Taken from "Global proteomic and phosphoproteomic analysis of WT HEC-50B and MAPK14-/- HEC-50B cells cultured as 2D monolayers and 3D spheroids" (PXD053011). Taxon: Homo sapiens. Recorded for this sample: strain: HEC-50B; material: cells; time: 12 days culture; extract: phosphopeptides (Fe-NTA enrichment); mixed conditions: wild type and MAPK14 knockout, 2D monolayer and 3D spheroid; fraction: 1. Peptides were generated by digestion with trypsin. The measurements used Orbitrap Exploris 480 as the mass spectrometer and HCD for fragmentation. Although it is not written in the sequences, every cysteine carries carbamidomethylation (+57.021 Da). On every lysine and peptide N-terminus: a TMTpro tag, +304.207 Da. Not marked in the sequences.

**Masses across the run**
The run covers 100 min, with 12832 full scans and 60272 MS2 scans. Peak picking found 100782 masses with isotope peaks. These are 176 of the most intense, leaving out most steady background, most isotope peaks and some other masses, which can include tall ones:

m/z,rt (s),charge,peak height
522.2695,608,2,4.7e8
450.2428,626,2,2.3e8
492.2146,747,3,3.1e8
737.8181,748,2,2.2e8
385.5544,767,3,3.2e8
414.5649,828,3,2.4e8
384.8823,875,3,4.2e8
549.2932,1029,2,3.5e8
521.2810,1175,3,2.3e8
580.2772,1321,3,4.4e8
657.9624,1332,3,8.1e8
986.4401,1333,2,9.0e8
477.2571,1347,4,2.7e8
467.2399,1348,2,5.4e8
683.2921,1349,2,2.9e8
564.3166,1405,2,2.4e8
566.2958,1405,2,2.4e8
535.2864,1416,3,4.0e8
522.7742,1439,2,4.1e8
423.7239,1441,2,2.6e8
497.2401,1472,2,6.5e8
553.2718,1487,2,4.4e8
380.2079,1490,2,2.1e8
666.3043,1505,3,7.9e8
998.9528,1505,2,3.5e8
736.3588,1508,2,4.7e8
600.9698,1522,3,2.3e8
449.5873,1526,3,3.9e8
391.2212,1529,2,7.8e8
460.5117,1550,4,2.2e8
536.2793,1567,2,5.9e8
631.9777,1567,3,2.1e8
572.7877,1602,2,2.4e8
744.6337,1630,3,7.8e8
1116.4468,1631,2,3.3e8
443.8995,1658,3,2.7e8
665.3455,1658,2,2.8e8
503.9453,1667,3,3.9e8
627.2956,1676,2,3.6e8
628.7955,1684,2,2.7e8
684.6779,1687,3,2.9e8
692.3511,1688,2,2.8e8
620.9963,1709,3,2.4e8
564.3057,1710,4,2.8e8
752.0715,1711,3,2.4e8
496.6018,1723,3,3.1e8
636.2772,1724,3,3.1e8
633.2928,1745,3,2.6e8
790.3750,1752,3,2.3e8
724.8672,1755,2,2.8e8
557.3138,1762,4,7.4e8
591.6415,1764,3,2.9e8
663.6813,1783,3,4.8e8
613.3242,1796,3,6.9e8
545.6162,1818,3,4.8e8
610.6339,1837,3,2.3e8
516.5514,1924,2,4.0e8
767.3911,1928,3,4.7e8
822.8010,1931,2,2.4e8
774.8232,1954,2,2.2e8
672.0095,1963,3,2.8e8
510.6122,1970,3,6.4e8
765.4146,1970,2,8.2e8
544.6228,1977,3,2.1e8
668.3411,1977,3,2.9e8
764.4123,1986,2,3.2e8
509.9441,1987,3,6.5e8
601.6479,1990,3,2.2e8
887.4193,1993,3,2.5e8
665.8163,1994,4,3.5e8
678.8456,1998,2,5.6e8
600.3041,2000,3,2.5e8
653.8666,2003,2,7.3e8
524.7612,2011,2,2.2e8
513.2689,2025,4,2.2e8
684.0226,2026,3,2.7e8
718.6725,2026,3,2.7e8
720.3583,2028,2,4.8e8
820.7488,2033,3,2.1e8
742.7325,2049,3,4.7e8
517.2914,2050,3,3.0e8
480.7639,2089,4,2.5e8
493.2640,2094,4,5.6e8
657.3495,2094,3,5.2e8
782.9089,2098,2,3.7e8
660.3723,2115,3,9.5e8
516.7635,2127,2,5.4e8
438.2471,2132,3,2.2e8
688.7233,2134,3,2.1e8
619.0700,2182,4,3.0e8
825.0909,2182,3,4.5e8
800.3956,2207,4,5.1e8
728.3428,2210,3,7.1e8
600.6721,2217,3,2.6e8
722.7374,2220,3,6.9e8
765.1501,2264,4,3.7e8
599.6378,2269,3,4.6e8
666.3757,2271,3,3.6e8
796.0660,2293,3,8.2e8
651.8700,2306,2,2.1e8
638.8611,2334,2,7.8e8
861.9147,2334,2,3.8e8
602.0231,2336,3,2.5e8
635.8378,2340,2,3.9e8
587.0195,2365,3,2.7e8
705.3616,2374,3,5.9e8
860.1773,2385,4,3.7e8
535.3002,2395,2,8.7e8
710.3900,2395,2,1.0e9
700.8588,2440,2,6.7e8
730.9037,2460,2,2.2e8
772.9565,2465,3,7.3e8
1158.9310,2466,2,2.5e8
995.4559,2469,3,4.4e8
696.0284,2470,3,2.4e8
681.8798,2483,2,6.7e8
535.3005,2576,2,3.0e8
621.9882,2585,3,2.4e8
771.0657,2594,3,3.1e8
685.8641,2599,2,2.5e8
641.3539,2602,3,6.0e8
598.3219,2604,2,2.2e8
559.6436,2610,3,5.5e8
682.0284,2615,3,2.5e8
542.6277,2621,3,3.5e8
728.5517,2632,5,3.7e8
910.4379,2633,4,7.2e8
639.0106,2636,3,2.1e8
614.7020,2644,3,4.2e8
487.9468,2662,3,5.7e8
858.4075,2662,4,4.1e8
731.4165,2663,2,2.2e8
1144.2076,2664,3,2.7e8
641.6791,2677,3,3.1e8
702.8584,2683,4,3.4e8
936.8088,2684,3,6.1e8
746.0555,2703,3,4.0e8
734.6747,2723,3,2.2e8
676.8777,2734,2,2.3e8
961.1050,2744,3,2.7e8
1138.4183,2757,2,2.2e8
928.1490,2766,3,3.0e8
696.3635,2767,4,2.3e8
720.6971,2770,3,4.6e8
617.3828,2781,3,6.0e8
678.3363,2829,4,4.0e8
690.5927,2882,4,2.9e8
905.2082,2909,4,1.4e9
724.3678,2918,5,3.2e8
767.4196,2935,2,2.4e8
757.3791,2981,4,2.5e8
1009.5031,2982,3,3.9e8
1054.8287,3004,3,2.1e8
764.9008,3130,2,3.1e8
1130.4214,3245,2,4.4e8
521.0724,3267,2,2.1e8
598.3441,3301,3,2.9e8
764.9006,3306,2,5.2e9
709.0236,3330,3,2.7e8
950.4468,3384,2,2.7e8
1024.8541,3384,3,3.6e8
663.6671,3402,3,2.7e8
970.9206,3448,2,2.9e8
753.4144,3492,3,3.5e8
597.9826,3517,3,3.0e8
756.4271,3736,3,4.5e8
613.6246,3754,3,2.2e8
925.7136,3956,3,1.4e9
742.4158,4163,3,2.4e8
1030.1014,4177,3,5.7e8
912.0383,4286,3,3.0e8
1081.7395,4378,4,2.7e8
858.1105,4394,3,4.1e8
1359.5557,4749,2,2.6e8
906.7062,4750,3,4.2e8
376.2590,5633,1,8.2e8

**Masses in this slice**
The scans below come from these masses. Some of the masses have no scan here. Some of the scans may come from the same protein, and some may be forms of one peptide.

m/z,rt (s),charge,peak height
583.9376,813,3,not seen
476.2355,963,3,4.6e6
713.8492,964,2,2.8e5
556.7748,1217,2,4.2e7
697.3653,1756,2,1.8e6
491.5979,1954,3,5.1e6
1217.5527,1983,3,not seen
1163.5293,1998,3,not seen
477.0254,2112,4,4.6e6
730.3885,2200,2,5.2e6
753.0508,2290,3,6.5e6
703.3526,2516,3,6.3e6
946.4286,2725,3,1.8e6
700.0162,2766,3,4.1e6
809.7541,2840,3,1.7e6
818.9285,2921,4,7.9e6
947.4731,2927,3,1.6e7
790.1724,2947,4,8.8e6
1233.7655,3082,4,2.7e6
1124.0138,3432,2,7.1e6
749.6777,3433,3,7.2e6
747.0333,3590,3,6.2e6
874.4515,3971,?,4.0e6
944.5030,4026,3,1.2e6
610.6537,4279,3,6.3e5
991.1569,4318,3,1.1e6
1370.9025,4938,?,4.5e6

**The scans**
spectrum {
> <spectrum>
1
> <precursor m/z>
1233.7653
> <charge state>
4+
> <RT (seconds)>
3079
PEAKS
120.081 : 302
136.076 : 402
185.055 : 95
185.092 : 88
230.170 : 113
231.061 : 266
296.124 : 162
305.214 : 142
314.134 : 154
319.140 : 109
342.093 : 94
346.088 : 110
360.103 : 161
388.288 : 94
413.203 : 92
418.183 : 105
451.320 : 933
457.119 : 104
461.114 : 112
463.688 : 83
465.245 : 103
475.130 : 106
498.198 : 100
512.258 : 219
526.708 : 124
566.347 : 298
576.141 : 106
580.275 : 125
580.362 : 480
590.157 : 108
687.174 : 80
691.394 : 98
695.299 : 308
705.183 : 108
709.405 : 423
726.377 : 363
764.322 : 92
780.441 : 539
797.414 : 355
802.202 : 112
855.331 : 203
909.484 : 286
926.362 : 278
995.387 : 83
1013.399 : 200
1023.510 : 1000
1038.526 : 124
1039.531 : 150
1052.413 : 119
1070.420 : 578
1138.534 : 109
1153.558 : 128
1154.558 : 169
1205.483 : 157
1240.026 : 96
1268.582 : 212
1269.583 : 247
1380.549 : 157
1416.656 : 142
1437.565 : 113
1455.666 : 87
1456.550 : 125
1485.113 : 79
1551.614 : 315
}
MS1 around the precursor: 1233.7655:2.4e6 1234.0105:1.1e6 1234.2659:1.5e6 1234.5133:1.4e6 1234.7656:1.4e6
Proposed sequence: CDDCASGYFGNPSEVGGSCQPCQCHNNIDTTDPEACDK selected as M+1 - 75%; anything else - 25%
Peak identities: 1023.51 (y6); 451.32 (y1); 1070.42 (b7); 136.08 (immonium Y); 726.38 (y3); 797.41 (y4); 1551.61 (b11); 695.30 (b3); 120.08 (immonium F); 566.35 (y2); 926.36 (b5); 231.06 (internal-DD); 512.26 (y6++); 855.33 (b4); 1013.40 (b6); 296.12 (internal-PSE-H2O); 1380.55 (b9); 314.13 (internal-PSE); 305.21 (whole tag); 580.28 (b2); 1052.41 (b7-H2O); 1437.57 (b10); 1138.53 (y7); 319.14 (internal-FGN); 465.25 (b1); 1240.03 (y18++); 413.20 (internal-PSEV); 185.09 (internal-PS); 1455.67 (y10); 995.39 (b6-H2O)

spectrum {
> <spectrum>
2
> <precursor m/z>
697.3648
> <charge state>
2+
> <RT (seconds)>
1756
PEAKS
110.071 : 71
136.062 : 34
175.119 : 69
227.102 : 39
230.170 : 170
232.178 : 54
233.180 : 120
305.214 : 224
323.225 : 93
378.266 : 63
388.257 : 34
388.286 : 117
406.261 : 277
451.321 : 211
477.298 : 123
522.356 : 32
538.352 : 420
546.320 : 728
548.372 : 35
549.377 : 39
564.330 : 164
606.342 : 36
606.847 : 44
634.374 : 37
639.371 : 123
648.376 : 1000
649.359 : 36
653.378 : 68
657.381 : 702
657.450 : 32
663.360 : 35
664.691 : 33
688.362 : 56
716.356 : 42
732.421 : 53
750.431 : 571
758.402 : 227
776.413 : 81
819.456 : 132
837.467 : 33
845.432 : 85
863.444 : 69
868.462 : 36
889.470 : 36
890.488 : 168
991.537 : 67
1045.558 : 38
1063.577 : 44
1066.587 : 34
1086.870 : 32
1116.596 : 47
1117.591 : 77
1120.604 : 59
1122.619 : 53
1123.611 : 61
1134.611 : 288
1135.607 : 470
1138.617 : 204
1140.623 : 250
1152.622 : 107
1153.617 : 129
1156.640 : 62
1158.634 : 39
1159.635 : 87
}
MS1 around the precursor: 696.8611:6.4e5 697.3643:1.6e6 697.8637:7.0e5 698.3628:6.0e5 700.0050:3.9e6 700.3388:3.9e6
Proposed sequence: TAS[+79.9663]PDSK - 99%
Peak identities: 648.38 (parent-H3PO4++); 546.32 (b3-H3PO4); 750.43 (y4); 538.35 (y2); 406.26 (b1); 758.40 (b5-H3PO4); 305.21 (whole tag); 451.32 (y1); 890.49 (y6-H3PO4); 819.46 (y5-H3PO4); 477.30 (b2); 845.43 (b6-H3PO4); 653.38 (y3); 378.27 (a1); 688.36 (parent-H2O++); 732.42 (y4-H2O)

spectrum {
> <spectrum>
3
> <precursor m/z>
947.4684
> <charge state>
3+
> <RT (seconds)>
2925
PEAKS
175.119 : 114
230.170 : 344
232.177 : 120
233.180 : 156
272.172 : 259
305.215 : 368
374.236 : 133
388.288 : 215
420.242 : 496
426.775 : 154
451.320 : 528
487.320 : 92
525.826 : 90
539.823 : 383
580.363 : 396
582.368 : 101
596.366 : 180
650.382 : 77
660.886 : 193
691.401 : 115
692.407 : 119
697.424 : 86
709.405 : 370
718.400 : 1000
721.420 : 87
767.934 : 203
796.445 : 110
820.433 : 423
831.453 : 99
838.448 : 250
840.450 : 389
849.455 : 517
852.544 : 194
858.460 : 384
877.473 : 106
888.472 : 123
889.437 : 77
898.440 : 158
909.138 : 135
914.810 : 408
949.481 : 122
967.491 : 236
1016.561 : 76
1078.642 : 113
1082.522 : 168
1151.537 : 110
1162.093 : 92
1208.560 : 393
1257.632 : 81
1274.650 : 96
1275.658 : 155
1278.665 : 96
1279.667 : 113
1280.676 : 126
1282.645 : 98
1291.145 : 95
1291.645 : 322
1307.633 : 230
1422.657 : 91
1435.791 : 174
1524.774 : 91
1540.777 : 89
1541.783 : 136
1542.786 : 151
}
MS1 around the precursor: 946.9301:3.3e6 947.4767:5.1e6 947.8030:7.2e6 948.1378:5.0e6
Proposed sequence: DKPEIEDVGS[+79.9663]DEEEEK - 99%
Peak identities: 718.40 (b7++); 451.32 (y1); 420.24 (b1); 820.43 (y4-H2O); 914.81 (parent-H3PO4+++); 580.36 (y2); 1208.56 (y8-H3PO4); 539.82 (b4++); 709.41 (y3); 305.22 (whole tag); 838.45 (y4); 967.49 (y5); 1307.63 (y9-H3PO4); 767.93 (b8++); 852.54 (b2); 660.89 (b6++); 596.37 (b5++); 1435.79 (b7); 1082.52 (y6); 426.78 (b2++); 888.47 (b11-H3PO4++); 949.48 (y5-H2O); 691.40 (y3-H2O); 1078.64 (b4); 1151.54 (y7-H3PO4); 796.45 (b9++); 1162.09 (y15-H3PO4++); 1422.66 (y10-H3PO4)

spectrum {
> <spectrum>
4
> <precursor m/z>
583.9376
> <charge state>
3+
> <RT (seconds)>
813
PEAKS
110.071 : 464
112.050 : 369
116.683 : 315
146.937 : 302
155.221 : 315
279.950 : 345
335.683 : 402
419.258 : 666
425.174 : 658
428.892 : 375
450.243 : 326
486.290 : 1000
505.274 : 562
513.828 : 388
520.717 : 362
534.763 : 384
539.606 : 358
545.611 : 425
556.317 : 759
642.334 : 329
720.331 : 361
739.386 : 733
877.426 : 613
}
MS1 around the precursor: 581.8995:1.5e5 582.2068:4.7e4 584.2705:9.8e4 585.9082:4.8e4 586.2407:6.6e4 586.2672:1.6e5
Proposed sequence: NHNSSS[+79.9663]PHSGVSR - 90%; NHNS[+79.9663]SSPHSGVSR - 5%; NHNSS[+79.9663]SPHSGVSR - 5%
Too few site-determining ions to place the modification firmly.
Peak identities (first sequence): 556.32 (b2); 739.39 (y7); 419.26 (b1); 505.27 (y5); 110.07 (immonium H); 335.68 (b3++); 642.33 (y6)

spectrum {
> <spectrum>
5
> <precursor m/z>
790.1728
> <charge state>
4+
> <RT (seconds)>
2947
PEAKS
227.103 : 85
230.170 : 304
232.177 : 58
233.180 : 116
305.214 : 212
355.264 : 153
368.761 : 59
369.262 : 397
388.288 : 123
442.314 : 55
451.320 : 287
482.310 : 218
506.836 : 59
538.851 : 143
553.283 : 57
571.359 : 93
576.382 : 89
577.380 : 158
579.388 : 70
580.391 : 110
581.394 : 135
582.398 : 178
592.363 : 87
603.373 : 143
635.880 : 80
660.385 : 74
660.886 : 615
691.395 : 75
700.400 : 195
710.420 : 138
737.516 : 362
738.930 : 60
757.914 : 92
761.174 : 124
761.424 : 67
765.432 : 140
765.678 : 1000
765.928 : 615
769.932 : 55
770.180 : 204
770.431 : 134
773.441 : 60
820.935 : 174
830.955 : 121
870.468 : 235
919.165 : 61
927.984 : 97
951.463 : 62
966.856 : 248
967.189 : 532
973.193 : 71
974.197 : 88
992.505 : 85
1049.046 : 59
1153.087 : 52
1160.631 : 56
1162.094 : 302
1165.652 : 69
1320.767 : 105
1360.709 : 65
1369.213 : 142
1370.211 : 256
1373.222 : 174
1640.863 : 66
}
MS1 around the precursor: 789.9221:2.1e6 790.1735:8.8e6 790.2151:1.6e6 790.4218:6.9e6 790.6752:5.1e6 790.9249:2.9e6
Proposed sequence: KPEIEDVGS[+79.9663]DEEEEKK - 99%
Peak identities: 765.68 (parent-H3PO4++++); 660.89 (b6++); 765.93 (parent-H3PO4++++ isotope); 369.26 (b1++); 737.52 (b1); 1162.09 (y15-H3PO4++); 451.32 (y1); 870.47 (y10-H3PO4++); 482.31 (b3++); 305.21 (whole tag); 700.40 (y6++); 820.94 (y9-H3PO4++); 538.85 (b4++); 603.37 (b5++); 710.42 (b7++); 830.96 (b10-H3PO4++); 1320.77 (b6); 927.98 (y11-H3PO4++); 571.36 (y4++); 757.91 (y7++); 227.10 (internal-PE); 992.51 (y12-H3PO4++); 635.88 (y5++); 691.40 (y6-H2O++); 1640.86 (y9-H3PO4); 773.44 (b9-H3PO4++); 738.93 (b8++); 506.84 (y3++); 1049.05 (y13-H3PO4++); 442.31 (y2++)

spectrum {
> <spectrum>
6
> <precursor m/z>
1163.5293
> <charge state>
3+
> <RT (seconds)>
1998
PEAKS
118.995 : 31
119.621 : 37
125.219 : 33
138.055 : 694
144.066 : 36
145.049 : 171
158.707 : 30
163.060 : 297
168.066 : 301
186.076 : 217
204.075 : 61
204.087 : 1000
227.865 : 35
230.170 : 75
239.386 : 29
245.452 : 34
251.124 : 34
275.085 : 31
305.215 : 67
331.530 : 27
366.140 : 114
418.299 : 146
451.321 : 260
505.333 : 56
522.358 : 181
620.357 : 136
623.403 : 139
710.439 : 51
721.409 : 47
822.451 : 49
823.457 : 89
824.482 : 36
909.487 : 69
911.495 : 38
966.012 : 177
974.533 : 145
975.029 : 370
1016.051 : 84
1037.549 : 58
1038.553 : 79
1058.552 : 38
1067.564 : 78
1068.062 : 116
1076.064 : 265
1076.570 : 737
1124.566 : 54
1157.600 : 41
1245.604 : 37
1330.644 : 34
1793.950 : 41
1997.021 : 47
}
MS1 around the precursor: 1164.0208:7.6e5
Proposed sequence: LSDTTSQSN[+1540.5285]STAK - 90%
Peak identities: 204.09 (HexNAc oxonium); 138.06 (HexNAc fragment oxonium); 168.07 (HexNAc-2H2O oxonium); 1076.06 (Y1++); 451.32 (y1); 186.08 (HexNAc-H2O oxonium); 522.36 (y2); 418.30 (b1); 974.53 (Y0++); 623.40 (y3); 620.36 (b3); 366.14 (HexHexNAc oxonium); 909.49 (b6); 305.22 (whole tag); 1037.55 (b7); 505.33 (b2); 1124.57 (b8); 710.44 (y4); 822.45 (b5); 721.41 (b4); 824.48 (y5); 144.07 (HexNAc fragment oxonium)

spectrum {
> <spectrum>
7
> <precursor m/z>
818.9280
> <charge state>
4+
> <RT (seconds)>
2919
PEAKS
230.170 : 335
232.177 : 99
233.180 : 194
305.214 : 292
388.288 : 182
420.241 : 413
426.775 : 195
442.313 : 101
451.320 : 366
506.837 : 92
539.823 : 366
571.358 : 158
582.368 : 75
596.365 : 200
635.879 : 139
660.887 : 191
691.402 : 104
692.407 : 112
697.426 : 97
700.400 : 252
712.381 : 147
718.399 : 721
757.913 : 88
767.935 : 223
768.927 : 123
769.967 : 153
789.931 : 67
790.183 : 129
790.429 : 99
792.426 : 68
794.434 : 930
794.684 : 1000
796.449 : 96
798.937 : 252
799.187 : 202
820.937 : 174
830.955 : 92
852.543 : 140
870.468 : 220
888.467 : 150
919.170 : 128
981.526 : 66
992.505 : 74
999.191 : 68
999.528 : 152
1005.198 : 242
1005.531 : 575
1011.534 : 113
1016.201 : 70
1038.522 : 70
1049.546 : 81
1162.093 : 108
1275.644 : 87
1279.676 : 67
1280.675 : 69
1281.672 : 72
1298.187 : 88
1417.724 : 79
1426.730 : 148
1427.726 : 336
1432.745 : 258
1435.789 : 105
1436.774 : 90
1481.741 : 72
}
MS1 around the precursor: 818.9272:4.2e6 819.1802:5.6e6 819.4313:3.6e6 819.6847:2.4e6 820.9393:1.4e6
Against scan 5, the neutral mass is about 115.02 Da heavier. Shared peaks include that scan's y1, y2++, y3++, y4++, y5++, y6++ and y7++. Moved by the same mass, divided by the ion's charge: that scan's b1 to 852.54 (b2 here), b1++ to 426.78 (b2++ here), b3++ to 539.82 (b4++ here), b4++ to 596.37 (b5++ here), b5++ to 660.89 (b6++ here).
Proposed sequence: DKPEIEDVGS[+79.9663]DEEEEKK - 99%
Peak identities: 794.68 (parent-H3PO4++++ isotope); 794.43 (parent-H3PO4++++); 718.40 (b7++); 420.24 (b1); 451.32 (y1); 539.82 (b4++); 305.21 (whole tag); 700.40 (y6++); 767.94 (b8++); 870.47 (y10-H3PO4++); 596.37 (b5++); 426.78 (b2++); 660.89 (b6++); 820.94 (y9-H3PO4++); 571.36 (y4++); 888.47 (b11-H3PO4++); 852.54 (b2); 635.88 (y5++); 1162.09 (y15-H3PO4++); 1435.79 (b7); 442.31 (y2++); 796.45 (b9++); 506.84 (y3++); 830.96 (b10-H3PO4++); 757.91 (y7++); 992.51 (y12-H3PO4++); 792.43 (y8-H3PO4++)

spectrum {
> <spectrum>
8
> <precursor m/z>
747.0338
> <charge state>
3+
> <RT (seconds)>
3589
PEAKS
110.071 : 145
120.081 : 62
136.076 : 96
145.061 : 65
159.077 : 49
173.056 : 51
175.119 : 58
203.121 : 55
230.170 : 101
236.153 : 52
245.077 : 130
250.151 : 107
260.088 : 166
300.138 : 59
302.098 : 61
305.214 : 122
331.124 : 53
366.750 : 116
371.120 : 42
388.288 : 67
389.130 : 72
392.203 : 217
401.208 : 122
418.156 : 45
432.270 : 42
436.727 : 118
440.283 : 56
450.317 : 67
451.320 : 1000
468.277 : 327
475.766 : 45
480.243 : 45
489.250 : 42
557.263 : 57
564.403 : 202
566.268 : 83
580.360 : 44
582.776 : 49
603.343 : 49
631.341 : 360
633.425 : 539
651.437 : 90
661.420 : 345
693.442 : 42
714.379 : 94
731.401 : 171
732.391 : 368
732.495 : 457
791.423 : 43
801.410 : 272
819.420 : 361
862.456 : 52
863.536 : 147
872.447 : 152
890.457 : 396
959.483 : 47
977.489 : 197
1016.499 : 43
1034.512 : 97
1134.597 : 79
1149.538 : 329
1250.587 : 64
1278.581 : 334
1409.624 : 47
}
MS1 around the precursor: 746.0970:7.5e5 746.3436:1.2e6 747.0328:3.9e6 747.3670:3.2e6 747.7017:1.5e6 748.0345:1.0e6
Proposed sequence: YYTSASGDEMVS[+79.9663]LK - 99%
Peak identities: 451.32 (y1); 633.43 (y3-H3PO4); 732.50 (y4-H3PO4); 890.46 (b5); 732.39 (b3); 819.42 (b4); 631.34 (b2); 1278.58 (b9); 1149.54 (b8); 468.28 (b1); 801.41 (b4-H2O); 564.40 (y2); 977.49 (b6); 731.40 (y3); 260.09 (internal-SGD); 872.45 (b5-H2O); 863.54 (y5-H3PO4); 245.08 (internal-DE); 305.21 (whole tag); 366.75 (y4-H3PO4++); 1034.51 (b7); 136.08 (immonium Y); 714.38 (parent-H3PO4+++); 389.13 (internal-SGDE); 145.06 (internal-SG); 1250.59 (a9); 302.10 (internal-GDE); 440.28 (a1); 331.12 (internal-ASGD); 173.06 (internal-GD); 159.08 (internal-SA); 603.34 (a2); 959.48 (b6-H2O); 1409.62 (b10); 791.42 (a4); 1016.50 (b7-H2O); 432.27 (y5-H3PO4++)

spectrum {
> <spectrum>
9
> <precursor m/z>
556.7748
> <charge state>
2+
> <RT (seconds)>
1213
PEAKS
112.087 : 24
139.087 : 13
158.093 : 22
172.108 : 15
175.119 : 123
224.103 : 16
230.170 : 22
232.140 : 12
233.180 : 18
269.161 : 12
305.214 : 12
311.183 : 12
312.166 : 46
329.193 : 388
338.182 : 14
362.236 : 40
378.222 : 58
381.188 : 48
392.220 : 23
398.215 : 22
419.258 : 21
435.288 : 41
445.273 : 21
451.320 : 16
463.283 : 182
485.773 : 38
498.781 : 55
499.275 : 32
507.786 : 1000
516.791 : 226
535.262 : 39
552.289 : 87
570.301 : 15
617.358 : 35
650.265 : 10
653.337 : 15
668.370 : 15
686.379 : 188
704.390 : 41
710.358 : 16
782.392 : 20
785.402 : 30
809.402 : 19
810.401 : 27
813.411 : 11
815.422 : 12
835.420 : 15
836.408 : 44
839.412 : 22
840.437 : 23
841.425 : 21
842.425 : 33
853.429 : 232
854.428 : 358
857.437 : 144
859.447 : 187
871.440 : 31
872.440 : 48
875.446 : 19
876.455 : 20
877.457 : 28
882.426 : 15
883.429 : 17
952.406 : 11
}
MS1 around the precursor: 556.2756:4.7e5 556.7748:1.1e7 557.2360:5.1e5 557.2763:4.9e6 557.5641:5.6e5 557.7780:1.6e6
Proposed sequence: GTPGS[+79.9663]PGR - 98%
Peak identities: 507.79 (parent-H3PO4++); 329.19 (y3); 686.38 (b5-H3PO4); 463.28 (b2); 175.12 (y1); 552.29 (y6-H3PO4); 312.17 (y3-NH3); 435.29 (a2); 362.24 (b1); 617.36 (b4); 112.09 (immonium R-NH3); 398.22 (y4-H3PO4); 158.09 (y1-NH3); 445.27 (b2-H2O); 653.34 (y7-H3PO4); 305.21 (whole tag); 311.18 (y3-H2O); 232.14 (y2); 650.27 (y6)

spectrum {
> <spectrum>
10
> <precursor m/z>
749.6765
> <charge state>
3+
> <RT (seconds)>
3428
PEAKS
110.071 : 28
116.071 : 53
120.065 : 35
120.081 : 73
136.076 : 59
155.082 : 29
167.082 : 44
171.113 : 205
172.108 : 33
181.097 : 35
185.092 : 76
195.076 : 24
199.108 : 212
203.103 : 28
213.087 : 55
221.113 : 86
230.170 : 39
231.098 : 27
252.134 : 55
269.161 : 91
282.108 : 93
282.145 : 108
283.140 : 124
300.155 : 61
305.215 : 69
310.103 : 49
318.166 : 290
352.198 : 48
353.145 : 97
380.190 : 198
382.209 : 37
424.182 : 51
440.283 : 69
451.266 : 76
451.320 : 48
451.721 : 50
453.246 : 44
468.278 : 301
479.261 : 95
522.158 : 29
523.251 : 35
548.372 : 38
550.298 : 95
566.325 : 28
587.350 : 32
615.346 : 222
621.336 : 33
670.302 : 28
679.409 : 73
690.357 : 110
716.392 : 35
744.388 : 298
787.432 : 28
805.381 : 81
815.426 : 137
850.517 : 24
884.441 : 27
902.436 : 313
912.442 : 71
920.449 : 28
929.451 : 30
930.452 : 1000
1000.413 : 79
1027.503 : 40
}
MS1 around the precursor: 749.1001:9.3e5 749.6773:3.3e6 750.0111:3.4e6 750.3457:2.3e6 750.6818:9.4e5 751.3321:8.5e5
Proposed sequence: YFEADPPGQVAAS[+79.9663]PDPTT - 99%
Peak identities: 930.45 (b5); 468.28 (b1); 744.39 (b3); 318.17 (y3); 615.35 (b2); 199.11 (internal-PT); 171.11 (internal-VA); 380.19 (internal-PPGQ); 815.43 (b4); 283.14 (internal-PGQ); 479.26 (internal-PPGQV); 550.30 (internal-PPGQVA); 221.11 (y2); 185.09 (internal-DP-CO); 120.08 (immonium F); 912.44 (b5-H2O); 440.28 (a1); 305.22 (whole tag); 300.16 (y3-H2O); 136.08 (immonium Y); 213.09 (internal-DP); 252.13 (internal-PPG); 453.25 (internal-PGQVA); 1027.50 (b6); 382.21 (internal-PGQV); 120.07 (y1); 181.10 (internal-PT-H2O); 716.39 (a3); 587.35 (a2); 155.08 (internal-PG); 203.10 (y2-H2O); 787.43 (a4); 670.30 (y7-H3PO4)

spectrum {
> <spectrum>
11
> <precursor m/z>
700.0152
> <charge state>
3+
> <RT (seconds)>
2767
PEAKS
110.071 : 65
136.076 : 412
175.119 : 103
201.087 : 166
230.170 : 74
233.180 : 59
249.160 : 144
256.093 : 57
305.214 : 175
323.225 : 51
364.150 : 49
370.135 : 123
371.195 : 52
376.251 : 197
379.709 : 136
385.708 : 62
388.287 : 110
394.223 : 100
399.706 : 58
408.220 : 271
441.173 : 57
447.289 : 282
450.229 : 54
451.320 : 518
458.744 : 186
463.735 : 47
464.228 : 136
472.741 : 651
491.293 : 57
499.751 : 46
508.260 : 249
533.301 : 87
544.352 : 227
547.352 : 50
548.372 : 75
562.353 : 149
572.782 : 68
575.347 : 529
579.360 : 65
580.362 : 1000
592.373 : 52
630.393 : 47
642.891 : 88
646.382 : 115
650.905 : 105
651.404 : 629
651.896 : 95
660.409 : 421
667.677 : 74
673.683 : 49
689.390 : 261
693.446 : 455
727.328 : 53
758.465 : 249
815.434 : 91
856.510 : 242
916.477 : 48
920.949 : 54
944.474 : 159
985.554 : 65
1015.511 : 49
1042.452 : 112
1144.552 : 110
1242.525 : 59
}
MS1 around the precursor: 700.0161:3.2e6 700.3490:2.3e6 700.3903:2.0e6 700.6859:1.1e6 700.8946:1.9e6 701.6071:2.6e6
Proposed sequence: AAQNS[+79.9663]GEAEYIEK - 99%
Peak identities: 580.36 (y2); 575.35 (b3); 451.32 (y1); 693.45 (y3); 136.08 (immonium Y); 447.29 (b2); 689.39 (b4); 856.51 (y4); 376.25 (b1); 305.21 (whole tag); 201.09 (internal-EA); 944.47 (b7-H3PO4); 562.35 (y2-H2O); 1042.45 (b7); 1144.55 (b9-H3PO4); 815.43 (b6-H3PO4); 985.55 (y5); 1242.53 (b9); 547.35 (a3); 364.15 (internal-AEY); 1015.51 (b8-H3PO4)

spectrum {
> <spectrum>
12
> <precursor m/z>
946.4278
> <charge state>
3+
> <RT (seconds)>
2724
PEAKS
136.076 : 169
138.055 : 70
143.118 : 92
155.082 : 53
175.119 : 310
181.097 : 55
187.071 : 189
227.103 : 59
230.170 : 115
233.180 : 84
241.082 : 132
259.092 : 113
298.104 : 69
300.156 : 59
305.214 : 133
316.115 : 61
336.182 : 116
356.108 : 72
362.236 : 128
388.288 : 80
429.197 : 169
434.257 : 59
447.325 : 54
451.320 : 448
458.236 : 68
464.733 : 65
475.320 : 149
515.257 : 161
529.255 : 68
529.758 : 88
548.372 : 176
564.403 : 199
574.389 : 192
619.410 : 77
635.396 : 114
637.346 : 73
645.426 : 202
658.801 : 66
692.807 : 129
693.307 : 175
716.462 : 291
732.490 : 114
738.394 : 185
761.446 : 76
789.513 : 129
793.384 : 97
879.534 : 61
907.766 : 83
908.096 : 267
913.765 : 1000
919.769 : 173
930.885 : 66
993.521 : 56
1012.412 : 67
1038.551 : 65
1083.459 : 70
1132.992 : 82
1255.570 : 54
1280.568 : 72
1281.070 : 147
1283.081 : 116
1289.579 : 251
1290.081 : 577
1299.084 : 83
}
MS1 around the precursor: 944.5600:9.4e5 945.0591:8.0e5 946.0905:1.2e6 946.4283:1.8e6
Proposed sequence: GLVAAYSGESDS[+79.9663]EEEQERGGPER selected as M+1 - 85%; GLVAAYS[+79.9663]GESDSEEEQERGGPER selected as M+1 - 10%
Too few site-determining ions to place the modification firmly.
Peak identities (first sequence): 175.12 (y1); 716.46 (b5); 645.43 (b4); 574.39 (b3); 693.31 (y12-H3PO4++ isotope); 136.08 (immonium Y); 515.26 (y5); 475.32 (b2); 305.21 (whole tag); 692.81 (y12-H3PO4++); 362.24 (b1); 336.18 (y6++); 529.76 (y9++ isotope); 458.24 (y4); 529.26 (y9++); 464.73 (y8++); 879.53 (b6); 447.33 (a2)

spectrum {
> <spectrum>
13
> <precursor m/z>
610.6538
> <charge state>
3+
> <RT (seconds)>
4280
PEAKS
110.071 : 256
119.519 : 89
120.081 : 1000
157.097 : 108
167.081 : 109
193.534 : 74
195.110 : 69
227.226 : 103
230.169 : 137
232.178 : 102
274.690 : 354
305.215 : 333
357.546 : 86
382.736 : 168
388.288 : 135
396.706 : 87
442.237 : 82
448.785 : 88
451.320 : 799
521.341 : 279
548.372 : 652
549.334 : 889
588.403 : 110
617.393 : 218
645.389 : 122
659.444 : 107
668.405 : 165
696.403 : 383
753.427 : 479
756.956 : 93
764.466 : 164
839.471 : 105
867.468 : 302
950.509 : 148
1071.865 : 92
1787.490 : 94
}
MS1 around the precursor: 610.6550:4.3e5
Proposed sequence: PFFGNTFS[+79.9663]PK - 99%
Peak identities: 120.08 (immonium F); 549.33 (b2); 451.32 (y1); 548.37 (y2); 753.43 (b4); 696.40 (b3); 274.69 (y2++); 305.22 (whole tag); 867.47 (b5); 521.34 (a2); 617.39 (y3-H3PO4); 382.74 (y4-H3PO4++); 668.41 (a3); 764.47 (y4-H3PO4); 950.51 (b6-H2O); 839.47 (a5)

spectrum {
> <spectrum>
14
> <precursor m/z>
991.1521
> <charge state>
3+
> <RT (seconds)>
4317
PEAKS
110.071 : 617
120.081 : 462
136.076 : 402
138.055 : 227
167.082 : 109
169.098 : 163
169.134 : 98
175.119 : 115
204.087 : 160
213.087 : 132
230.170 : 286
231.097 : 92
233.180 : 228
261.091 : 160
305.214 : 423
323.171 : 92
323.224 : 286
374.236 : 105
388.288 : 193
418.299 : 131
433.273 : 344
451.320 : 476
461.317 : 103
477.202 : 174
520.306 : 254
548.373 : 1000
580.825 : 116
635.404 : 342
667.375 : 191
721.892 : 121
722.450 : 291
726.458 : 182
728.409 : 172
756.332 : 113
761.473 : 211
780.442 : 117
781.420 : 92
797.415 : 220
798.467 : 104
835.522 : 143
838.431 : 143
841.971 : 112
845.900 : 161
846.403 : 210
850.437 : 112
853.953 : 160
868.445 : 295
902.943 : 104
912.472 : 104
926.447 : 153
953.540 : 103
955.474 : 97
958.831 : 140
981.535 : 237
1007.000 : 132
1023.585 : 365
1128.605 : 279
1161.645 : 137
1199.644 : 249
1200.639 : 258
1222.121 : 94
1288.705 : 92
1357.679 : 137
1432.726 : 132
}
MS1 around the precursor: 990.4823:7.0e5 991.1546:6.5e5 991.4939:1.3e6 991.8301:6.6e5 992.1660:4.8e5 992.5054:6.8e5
Proposed sequence: QSFGGSLFAYS[+79.9663]PGGAHGMLSSPK - 75%; QSFGGSLFAY[+79.9663]SPGGAHGMLSSPK - 15%
Too few site-determining ions to place the modification firmly.
Peak identities (first sequence): 548.37 (y2); 110.07 (immonium H); 451.32 (y1); 120.08 (immonium F); 305.21 (whole tag); 136.08 (immonium Y); 1023.59 (y7); 433.27 (b1); 635.40 (y3); 868.45 (b6); 1128.61 (b8); 1200.64 (b9 isotope); 520.31 (b2); 1199.64 (b9); 981.54 (b7); 667.38 (b3); 835.52 (y5); 721.89 (y12++); 580.83 (y8++); 850.44 (b6-H2O); 953.54 (a7); 781.42 (b5); 1288.71 (y10)

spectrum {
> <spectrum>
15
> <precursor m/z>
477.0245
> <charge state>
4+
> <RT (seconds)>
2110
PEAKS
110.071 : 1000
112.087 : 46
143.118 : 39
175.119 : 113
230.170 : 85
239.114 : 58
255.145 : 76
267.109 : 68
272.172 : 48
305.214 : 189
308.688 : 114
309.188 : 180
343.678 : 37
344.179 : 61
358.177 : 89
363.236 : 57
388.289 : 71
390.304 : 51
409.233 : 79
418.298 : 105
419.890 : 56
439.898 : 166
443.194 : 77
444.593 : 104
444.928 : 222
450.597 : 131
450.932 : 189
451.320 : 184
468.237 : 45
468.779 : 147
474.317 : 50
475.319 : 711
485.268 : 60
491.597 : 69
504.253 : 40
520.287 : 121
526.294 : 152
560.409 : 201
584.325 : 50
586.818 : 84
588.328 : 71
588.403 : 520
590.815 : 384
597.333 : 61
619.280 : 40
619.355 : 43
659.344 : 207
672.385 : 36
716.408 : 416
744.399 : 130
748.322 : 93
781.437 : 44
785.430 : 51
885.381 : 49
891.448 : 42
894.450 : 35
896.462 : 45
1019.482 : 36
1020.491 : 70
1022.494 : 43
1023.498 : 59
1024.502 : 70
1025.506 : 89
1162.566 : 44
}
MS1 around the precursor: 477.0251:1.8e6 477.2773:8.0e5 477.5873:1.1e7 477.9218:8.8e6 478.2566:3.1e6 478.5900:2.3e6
Proposed sequence: LGIHEDSQNRK - 99%
Peak identities: 110.07 (immonium H); 475.32 (b2); 588.40 (b3); 590.82 (y7++); 659.34 (y8++); 560.41 (a3); 305.21 (whole tag); 451.32 (y1); 439.90 (y8+++); 526.29 (y6++); 468.78 (y5++); 744.40 (y10++); 418.30 (b1); 267.11 (internal-HE); 485.27 (b6++); 239.11 (internal-HE-CO); 363.24 (b4++); 390.30 (a1); 112.09 (immonium R-NH3)

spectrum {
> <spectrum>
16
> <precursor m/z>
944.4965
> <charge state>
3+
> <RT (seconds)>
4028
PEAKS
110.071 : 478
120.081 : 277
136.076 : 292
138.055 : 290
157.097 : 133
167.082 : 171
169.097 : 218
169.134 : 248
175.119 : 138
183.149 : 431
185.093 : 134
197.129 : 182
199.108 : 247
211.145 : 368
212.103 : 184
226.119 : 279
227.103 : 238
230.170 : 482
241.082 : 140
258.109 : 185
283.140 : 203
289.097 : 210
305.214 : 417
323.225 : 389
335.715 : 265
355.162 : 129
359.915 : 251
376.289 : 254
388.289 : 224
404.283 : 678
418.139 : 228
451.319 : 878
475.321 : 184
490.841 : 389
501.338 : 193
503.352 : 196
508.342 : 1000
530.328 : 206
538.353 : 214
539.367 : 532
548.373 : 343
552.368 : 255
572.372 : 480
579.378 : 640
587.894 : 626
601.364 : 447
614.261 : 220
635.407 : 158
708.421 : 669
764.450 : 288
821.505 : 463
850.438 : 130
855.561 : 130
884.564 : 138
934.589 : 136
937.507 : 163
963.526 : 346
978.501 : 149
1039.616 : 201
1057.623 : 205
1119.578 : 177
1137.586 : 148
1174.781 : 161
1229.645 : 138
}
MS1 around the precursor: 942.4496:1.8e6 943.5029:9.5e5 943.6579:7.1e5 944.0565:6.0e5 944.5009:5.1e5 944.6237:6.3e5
Proposed sequence: VVS[+79.9663]PTISSPVCQ[+0.9840]EQLIEAGK - 45%; VVS[+79.9663]PTISSPVCQEQ[+0.9840]LIEAGK - 30%; VVS[+79.9663]PTISSPVCQEQLIEAGK selected as M+1 - 15%
A deamidated peptide is hard to tell from a heavier isotope of the unmodified one.
Peak identities (first sequence): 508.34 (y2); 451.32 (y1); 404.28 (b1); 708.42 (y4); 579.38 (y3); 572.37 (b3-H3PO4); 821.51 (y5); 305.21 (whole tag); 963.53 (b6-H2O); 376.29 (a1); 1057.62 (b8-H3PO4); 503.35 (b2); 258.11 (internal-EAG); 1137.59 (b8-H2O); 934.59 (y6); 850.44 (b5-H2O)

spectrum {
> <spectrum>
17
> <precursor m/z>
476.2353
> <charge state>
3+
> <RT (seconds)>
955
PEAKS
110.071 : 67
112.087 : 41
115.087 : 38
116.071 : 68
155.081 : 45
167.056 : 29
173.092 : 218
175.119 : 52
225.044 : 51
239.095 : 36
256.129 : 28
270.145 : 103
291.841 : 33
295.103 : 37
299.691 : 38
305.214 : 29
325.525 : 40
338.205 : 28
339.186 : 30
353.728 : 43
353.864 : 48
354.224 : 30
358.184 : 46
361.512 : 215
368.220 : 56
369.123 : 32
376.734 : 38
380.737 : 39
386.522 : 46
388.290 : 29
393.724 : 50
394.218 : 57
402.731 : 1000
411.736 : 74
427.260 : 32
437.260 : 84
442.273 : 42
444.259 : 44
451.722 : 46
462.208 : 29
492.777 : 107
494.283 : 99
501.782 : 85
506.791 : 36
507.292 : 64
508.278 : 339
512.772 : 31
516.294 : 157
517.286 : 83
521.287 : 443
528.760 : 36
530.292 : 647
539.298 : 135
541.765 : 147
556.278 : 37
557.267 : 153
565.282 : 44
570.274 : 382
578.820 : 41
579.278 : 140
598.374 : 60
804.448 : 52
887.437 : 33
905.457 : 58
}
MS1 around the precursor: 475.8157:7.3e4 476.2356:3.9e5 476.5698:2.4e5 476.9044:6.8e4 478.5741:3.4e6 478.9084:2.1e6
Proposed sequence: HRHS[+79.9663]PTGPPG - 98%
Peak identities: 402.73 (b4-H3PO4++); 530.29 (b7-H3PO4++); 570.27 (b7-H2O++); 173.09 (y2); 541.77 (b6-H2O++); 579.28 (b7++); 270.15 (y3); 501.78 (b6-H3PO4++); 110.07 (immonium H); 598.37 (b2); 368.22 (b3++); 804.45 (b4-H3PO4); 451.72 (b4++); 155.08 (y2-H2O); 442.27 (b1); 112.09 (immonium R-NH3); 578.82 (b8-H3PO4++); 299.69 (b2++); 305.21 (whole tag); 256.13 (internal-PTG)

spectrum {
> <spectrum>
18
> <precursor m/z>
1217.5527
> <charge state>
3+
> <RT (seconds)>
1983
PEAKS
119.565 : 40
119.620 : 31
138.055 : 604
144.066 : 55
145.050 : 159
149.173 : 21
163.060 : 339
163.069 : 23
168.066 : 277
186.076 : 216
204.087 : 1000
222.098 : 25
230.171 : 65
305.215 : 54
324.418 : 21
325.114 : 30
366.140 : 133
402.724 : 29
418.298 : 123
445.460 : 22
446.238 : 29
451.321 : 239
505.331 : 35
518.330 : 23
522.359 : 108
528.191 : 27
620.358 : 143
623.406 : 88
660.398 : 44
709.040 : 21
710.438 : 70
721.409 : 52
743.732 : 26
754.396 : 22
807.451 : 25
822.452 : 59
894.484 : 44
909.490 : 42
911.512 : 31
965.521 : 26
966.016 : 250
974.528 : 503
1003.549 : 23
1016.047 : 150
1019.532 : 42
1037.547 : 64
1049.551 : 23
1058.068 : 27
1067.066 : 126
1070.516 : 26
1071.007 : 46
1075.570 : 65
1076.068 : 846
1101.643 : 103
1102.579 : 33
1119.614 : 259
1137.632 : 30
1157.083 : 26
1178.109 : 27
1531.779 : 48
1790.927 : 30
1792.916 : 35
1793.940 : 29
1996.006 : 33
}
Proposed sequence: LSDTTSQSN[+1702.5813]STAK - 90%
Peak identities: 204.09 (HexNAc oxonium); 1076.07 (Y1++); 138.06 (HexNAc fragment oxonium); 974.53 (Y0++); 168.07 (HexNAc-2H2O oxonium); 451.32 (y1); 186.08 (HexNAc-H2O oxonium); 620.36 (b3); 366.14 (HexHexNAc oxonium); 418.30 (b1); 522.36 (y2); 623.41 (y3); 710.44 (y4); 1037.55 (b7); 822.45 (b5); 144.07 (HexNAc fragment oxonium); 305.22 (whole tag); 721.41 (b4); 894.48 (y6-NH3); 1019.53 (b7-H2O); 909.49 (b6); 505.33 (b2); 911.51 (y6); 528.19 (Hex2HexNAc oxonium); 807.45 (y5-NH3)

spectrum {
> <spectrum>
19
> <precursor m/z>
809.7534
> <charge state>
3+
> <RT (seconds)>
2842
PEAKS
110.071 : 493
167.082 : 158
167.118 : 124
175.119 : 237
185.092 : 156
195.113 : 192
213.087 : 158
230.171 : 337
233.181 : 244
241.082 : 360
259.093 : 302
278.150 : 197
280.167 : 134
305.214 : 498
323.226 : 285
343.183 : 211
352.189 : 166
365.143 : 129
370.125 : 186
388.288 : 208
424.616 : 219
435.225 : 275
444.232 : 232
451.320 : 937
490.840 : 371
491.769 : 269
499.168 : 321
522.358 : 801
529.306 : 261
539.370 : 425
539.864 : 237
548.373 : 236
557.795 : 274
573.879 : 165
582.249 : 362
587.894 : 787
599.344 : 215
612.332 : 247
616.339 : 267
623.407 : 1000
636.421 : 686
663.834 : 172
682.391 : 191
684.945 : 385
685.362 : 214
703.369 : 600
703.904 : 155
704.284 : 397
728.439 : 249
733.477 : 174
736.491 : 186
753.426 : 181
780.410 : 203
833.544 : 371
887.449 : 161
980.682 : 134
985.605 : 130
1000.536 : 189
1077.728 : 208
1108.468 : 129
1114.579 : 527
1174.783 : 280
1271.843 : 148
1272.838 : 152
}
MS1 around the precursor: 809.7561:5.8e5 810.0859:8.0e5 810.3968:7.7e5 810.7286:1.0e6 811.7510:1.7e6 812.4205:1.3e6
Proposed sequence: SHSSPSLNPDT[+79.9663]SPITAK - 65%; SHSSPSLNPDTS[+79.9663]PITAK - 35%
Too few site-determining ions to place the modification firmly.
Peak identities (first sequence): 623.41 (y3); 451.32 (y1); 522.36 (y2); 703.37 (b4); 1114.58 (b8); 305.21 (whole tag); 110.07 (immonium H); 833.54 (y5); 435.23 (b6-H2O++); 557.80 (b8++); 491.77 (b7-H2O++); 616.34 (b3); 529.31 (b2); 444.23 (b6++); 685.36 (b4-H2O); 343.18 (b4-H2O++); 1000.54 (b7); 736.49 (y4); 663.83 (b10++); 352.19 (b4++); 887.45 (b6); 213.09 (internal-PD); 167.08 (internal-SP-H2O); 185.09 (internal-SP)

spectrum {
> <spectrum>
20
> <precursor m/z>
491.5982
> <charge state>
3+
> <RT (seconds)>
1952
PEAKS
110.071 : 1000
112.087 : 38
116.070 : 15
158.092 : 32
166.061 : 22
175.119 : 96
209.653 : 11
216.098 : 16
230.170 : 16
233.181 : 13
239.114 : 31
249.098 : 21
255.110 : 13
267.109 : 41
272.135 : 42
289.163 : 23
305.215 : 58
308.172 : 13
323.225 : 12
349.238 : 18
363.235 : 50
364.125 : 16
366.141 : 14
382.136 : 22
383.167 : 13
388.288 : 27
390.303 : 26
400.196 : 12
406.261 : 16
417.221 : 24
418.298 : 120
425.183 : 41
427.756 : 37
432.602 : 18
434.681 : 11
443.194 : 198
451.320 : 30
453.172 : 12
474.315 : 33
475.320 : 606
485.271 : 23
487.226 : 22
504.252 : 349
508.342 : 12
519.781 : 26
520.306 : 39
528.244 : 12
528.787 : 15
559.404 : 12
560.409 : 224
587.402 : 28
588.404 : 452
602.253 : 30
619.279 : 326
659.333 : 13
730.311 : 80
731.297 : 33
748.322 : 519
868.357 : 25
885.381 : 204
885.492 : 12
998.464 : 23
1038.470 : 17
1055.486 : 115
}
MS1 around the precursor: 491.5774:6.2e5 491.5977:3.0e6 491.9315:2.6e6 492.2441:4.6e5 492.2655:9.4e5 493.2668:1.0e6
Compared with scan 15, the neutral mass is about 432.30 Da lighter. Shared peaks include that scan's b1, b2, b3, b4++ and b6++. Shifted by that mass, divided by the ion's charge: that scan's y8++ to 443.19 (y7++ here), y10++ to 528.24 (y9++ here).
Proposed sequence: LGIHEDSQNR - 99%
Peak identities: 110.07 (immonium H); 475.32 (b2); 748.32 (y6); 588.40 (b3); 504.25 (y4); 619.28 (y5); 560.41 (a3); 885.38 (y7); 443.19 (y7++); 418.30 (b1); 1055.49 (y9); 175.12 (y1); 730.31 (y6-H2O); 305.22 (whole tag); 363.24 (b4++); 272.14 (y2-NH3); 267.11 (internal-HE); 112.09 (immonium R-NH3); 427.76 (b5++); 731.30 (y6-NH3); 158.09 (y1-NH3); 239.11 (internal-HE-CO); 602.25 (y5-NH3); 519.78 (b7-H2O++); 390.30 (a1); 868.36 (y7-NH3); 417.22 (y3); 998.46 (y8); 485.27 (b6++); 289.16 (y2); 487.23 (y4-NH3); 382.14 (internal-HED); 249.10 (internal-HE-H2O); 364.13 (internal-HED-H2O); 216.10 (internal-SQ); 528.79 (b7++); 308.17 (internal-GIH); 400.20 (y3-NH3); 528.24 (y9++); 434.68 (y7-NH3++)

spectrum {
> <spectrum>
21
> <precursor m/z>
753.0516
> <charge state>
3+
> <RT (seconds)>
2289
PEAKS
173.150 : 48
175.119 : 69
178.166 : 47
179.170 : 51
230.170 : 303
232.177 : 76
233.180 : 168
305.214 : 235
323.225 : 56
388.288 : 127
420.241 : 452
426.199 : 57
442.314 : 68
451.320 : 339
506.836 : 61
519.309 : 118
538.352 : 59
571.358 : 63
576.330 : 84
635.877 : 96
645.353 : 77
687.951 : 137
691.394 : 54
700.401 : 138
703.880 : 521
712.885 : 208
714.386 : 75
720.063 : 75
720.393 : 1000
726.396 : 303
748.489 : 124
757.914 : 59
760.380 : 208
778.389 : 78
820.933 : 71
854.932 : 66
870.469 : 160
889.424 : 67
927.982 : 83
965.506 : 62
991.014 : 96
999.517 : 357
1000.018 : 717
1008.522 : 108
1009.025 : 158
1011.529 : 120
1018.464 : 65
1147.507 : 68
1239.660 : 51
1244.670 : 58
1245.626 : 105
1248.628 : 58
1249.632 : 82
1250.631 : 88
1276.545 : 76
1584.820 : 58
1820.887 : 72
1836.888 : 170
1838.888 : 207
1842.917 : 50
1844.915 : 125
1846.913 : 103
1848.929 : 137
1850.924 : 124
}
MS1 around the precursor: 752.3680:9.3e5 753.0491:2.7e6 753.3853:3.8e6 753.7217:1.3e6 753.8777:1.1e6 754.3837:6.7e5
Against scan 5, the neutral mass is about 900.53 Da lighter. Recurring here: that scan's y1, y2++, y3++, y4++, y5++, y6++ and y7++. Shifted by that mass: scan 5's b6 to 420.24 (b1 here).
Proposed sequence: DVGS[+79.9663]DEEEEKK - 99%
Peak identities: 720.39 (parent-H3PO4+++); 420.24 (b1); 451.32 (y1); 305.21 (whole tag); 760.38 (b5-H3PO4); 870.47 (y10-H3PO4++); 700.40 (y6++); 519.31 (b2); 635.88 (y5++); 576.33 (b3); 645.35 (b4-H3PO4); 1276.55 (b9-H3PO4); 1820.89 (y10-NH3); 820.93 (y9-H3PO4++); 442.31 (y2++); 1147.51 (b8-H3PO4); 889.42 (b6-H3PO4); 854.93 (b10-H3PO4++); 1018.46 (b7-H3PO4); 571.36 (y4++); 506.84 (y3++); 757.91 (y7++); 691.39 (y6-H2O++)

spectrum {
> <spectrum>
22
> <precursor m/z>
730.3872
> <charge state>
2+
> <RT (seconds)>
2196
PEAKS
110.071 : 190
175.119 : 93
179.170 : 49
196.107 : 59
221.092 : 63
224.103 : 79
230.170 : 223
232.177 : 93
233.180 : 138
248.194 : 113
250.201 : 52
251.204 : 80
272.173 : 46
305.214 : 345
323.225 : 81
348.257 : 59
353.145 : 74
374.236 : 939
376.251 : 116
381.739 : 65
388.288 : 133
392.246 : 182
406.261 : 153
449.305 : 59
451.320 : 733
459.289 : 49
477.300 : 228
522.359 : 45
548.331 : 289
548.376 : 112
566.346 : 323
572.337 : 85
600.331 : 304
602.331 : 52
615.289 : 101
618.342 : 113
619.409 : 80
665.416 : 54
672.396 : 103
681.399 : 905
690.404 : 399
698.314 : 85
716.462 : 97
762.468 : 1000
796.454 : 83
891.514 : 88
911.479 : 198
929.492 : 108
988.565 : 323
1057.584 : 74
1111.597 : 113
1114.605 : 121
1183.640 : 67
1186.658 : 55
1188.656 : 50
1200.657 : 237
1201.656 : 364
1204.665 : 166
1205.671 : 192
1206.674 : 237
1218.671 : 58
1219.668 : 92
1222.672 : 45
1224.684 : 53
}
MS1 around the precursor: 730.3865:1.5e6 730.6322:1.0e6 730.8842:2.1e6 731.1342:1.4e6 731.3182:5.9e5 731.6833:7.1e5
Proposed sequence: S[+79.9663]PEPVDK - 99%
Peak identities: 762.47 (y4); 681.40 (parent-H3PO4++); 451.32 (y1); 305.21 (whole tag); 566.35 (y2); 988.57 (y6); 600.33 (b3-H3PO4); 911.48 (b6-H3PO4); 891.51 (y5); 698.31 (b3); 796.45 (b5-H3PO4); 381.74 (y4++); 665.42 (y3)

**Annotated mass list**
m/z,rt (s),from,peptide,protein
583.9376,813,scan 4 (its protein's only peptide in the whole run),NHNSSS[+79.9663]PHSGVSR (site uncertain),MAP3K3 (rests on one peptide)
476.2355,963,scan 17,HRHS[+79.9663]PTGPPG,RBM10
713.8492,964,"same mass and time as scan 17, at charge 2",HRHS[+79.9663]PTGPPG,RBM10
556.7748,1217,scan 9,GTPGS[+79.9663]PGR,ARID3A
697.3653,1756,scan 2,TAS[+79.9663]PDSK,PSD3
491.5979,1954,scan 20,LGIHEDSQNR,HSP90AA1
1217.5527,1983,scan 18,LSDTTSQSN[+1702.5813]STAK,LAMB1
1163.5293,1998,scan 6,LSDTTSQSN[+1540.5285]STAK,LAMB1
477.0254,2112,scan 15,LGIHEDSQNRK,HSP90AA1
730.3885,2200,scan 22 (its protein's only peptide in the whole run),S[+79.9663]PEPVDK,NISCH (rests on one peptide)
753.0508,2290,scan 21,DVGS[+79.9663]DEEEEKK,HSP90AA1 (or a close relative)
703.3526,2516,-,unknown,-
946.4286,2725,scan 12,GLVAAYSGESDS[+79.9663]EEEQERGGPER selected as M+1 (site uncertain),RBM10
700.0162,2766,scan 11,AAQNS[+79.9663]GEAEYIEK,LAMB1
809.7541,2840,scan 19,SHSSPSLNPDT[+79.9663]SPITAK (site uncertain),PSD3
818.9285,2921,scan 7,DKPEIEDVGS[+79.9663]DEEEEKK,HSP90AA1 (or a close relative)
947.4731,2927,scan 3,DKPEIEDVGS[+79.9663]DEEEEK,HSP90AA1 (or a close relative)
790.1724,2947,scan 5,KPEIEDVGS[+79.9663]DEEEEKK,HSP90AA1 (or a close relative)
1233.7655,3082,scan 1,CDDCASGYFGNPSEVGGSCQPCQCHNNIDTTDPEACDK selected as M+1 (uncertain),"LAMB1, if the peptide is right"
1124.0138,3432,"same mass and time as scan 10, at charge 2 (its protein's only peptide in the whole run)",YFEADPPGQVAAS[+79.9663]PDPTT,DNPH1 (rests on one peptide)
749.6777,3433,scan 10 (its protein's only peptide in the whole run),YFEADPPGQVAAS[+79.9663]PDPTT,DNPH1 (rests on one peptide)
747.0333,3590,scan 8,YYTSASGDEMVS[+79.9663]LK,HSP90AA1
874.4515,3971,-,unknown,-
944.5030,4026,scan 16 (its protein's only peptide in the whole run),VVS[+79.9663]PTISSPVCQ[+0.9840]EQLIEAGK (uncertain),TLN2 (rests on one peptide)
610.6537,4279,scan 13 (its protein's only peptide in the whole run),PFFGNTFS[+79.9663]PK,CBY1 (rests on one peptide)
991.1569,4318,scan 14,QSFGGSLFAYS[+79.9663]PGGAHGMLSSPK (site uncertain),ARID3A
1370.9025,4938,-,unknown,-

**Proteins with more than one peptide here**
- Scans 2 and 19: 2 peptides of PH and SEC7 domain-containing protein 3 (PSD3, Q9NYI0). These scans cover residues 329-335 and 1009-1025 of its 1048 residues.
- Scans 3, 5, 7, 8, 15, 20 and 21: 7 peptides of Heat shock protein HSP 90-alpha (HSP90AA1, P07900). These scans cover residues 254-270, 447-457 and 465-478 of its 732 residues. 4 of the peptides could also come from a close relative.
- Scans 6, 11 and 18: 2 peptides of Laminin subunit beta-1 (LAMB1, P07942). These scans cover residues 1271-1283 and 1662-1674 of its 1786 residues. Scan 1 may belong here too.
- Scans 9 and 14: 2 peptides of AT-rich interactive domain-containing protein 3A (ARID3A, Q99856). These scans cover residues 97-104 and 352-374 of its 593 residues.
- Scans 12 and 17: 2 peptides of RNA-binding protein 10 (RBM10, P98175). These scans cover residues 86-95 and 727-749 of its 930 residues.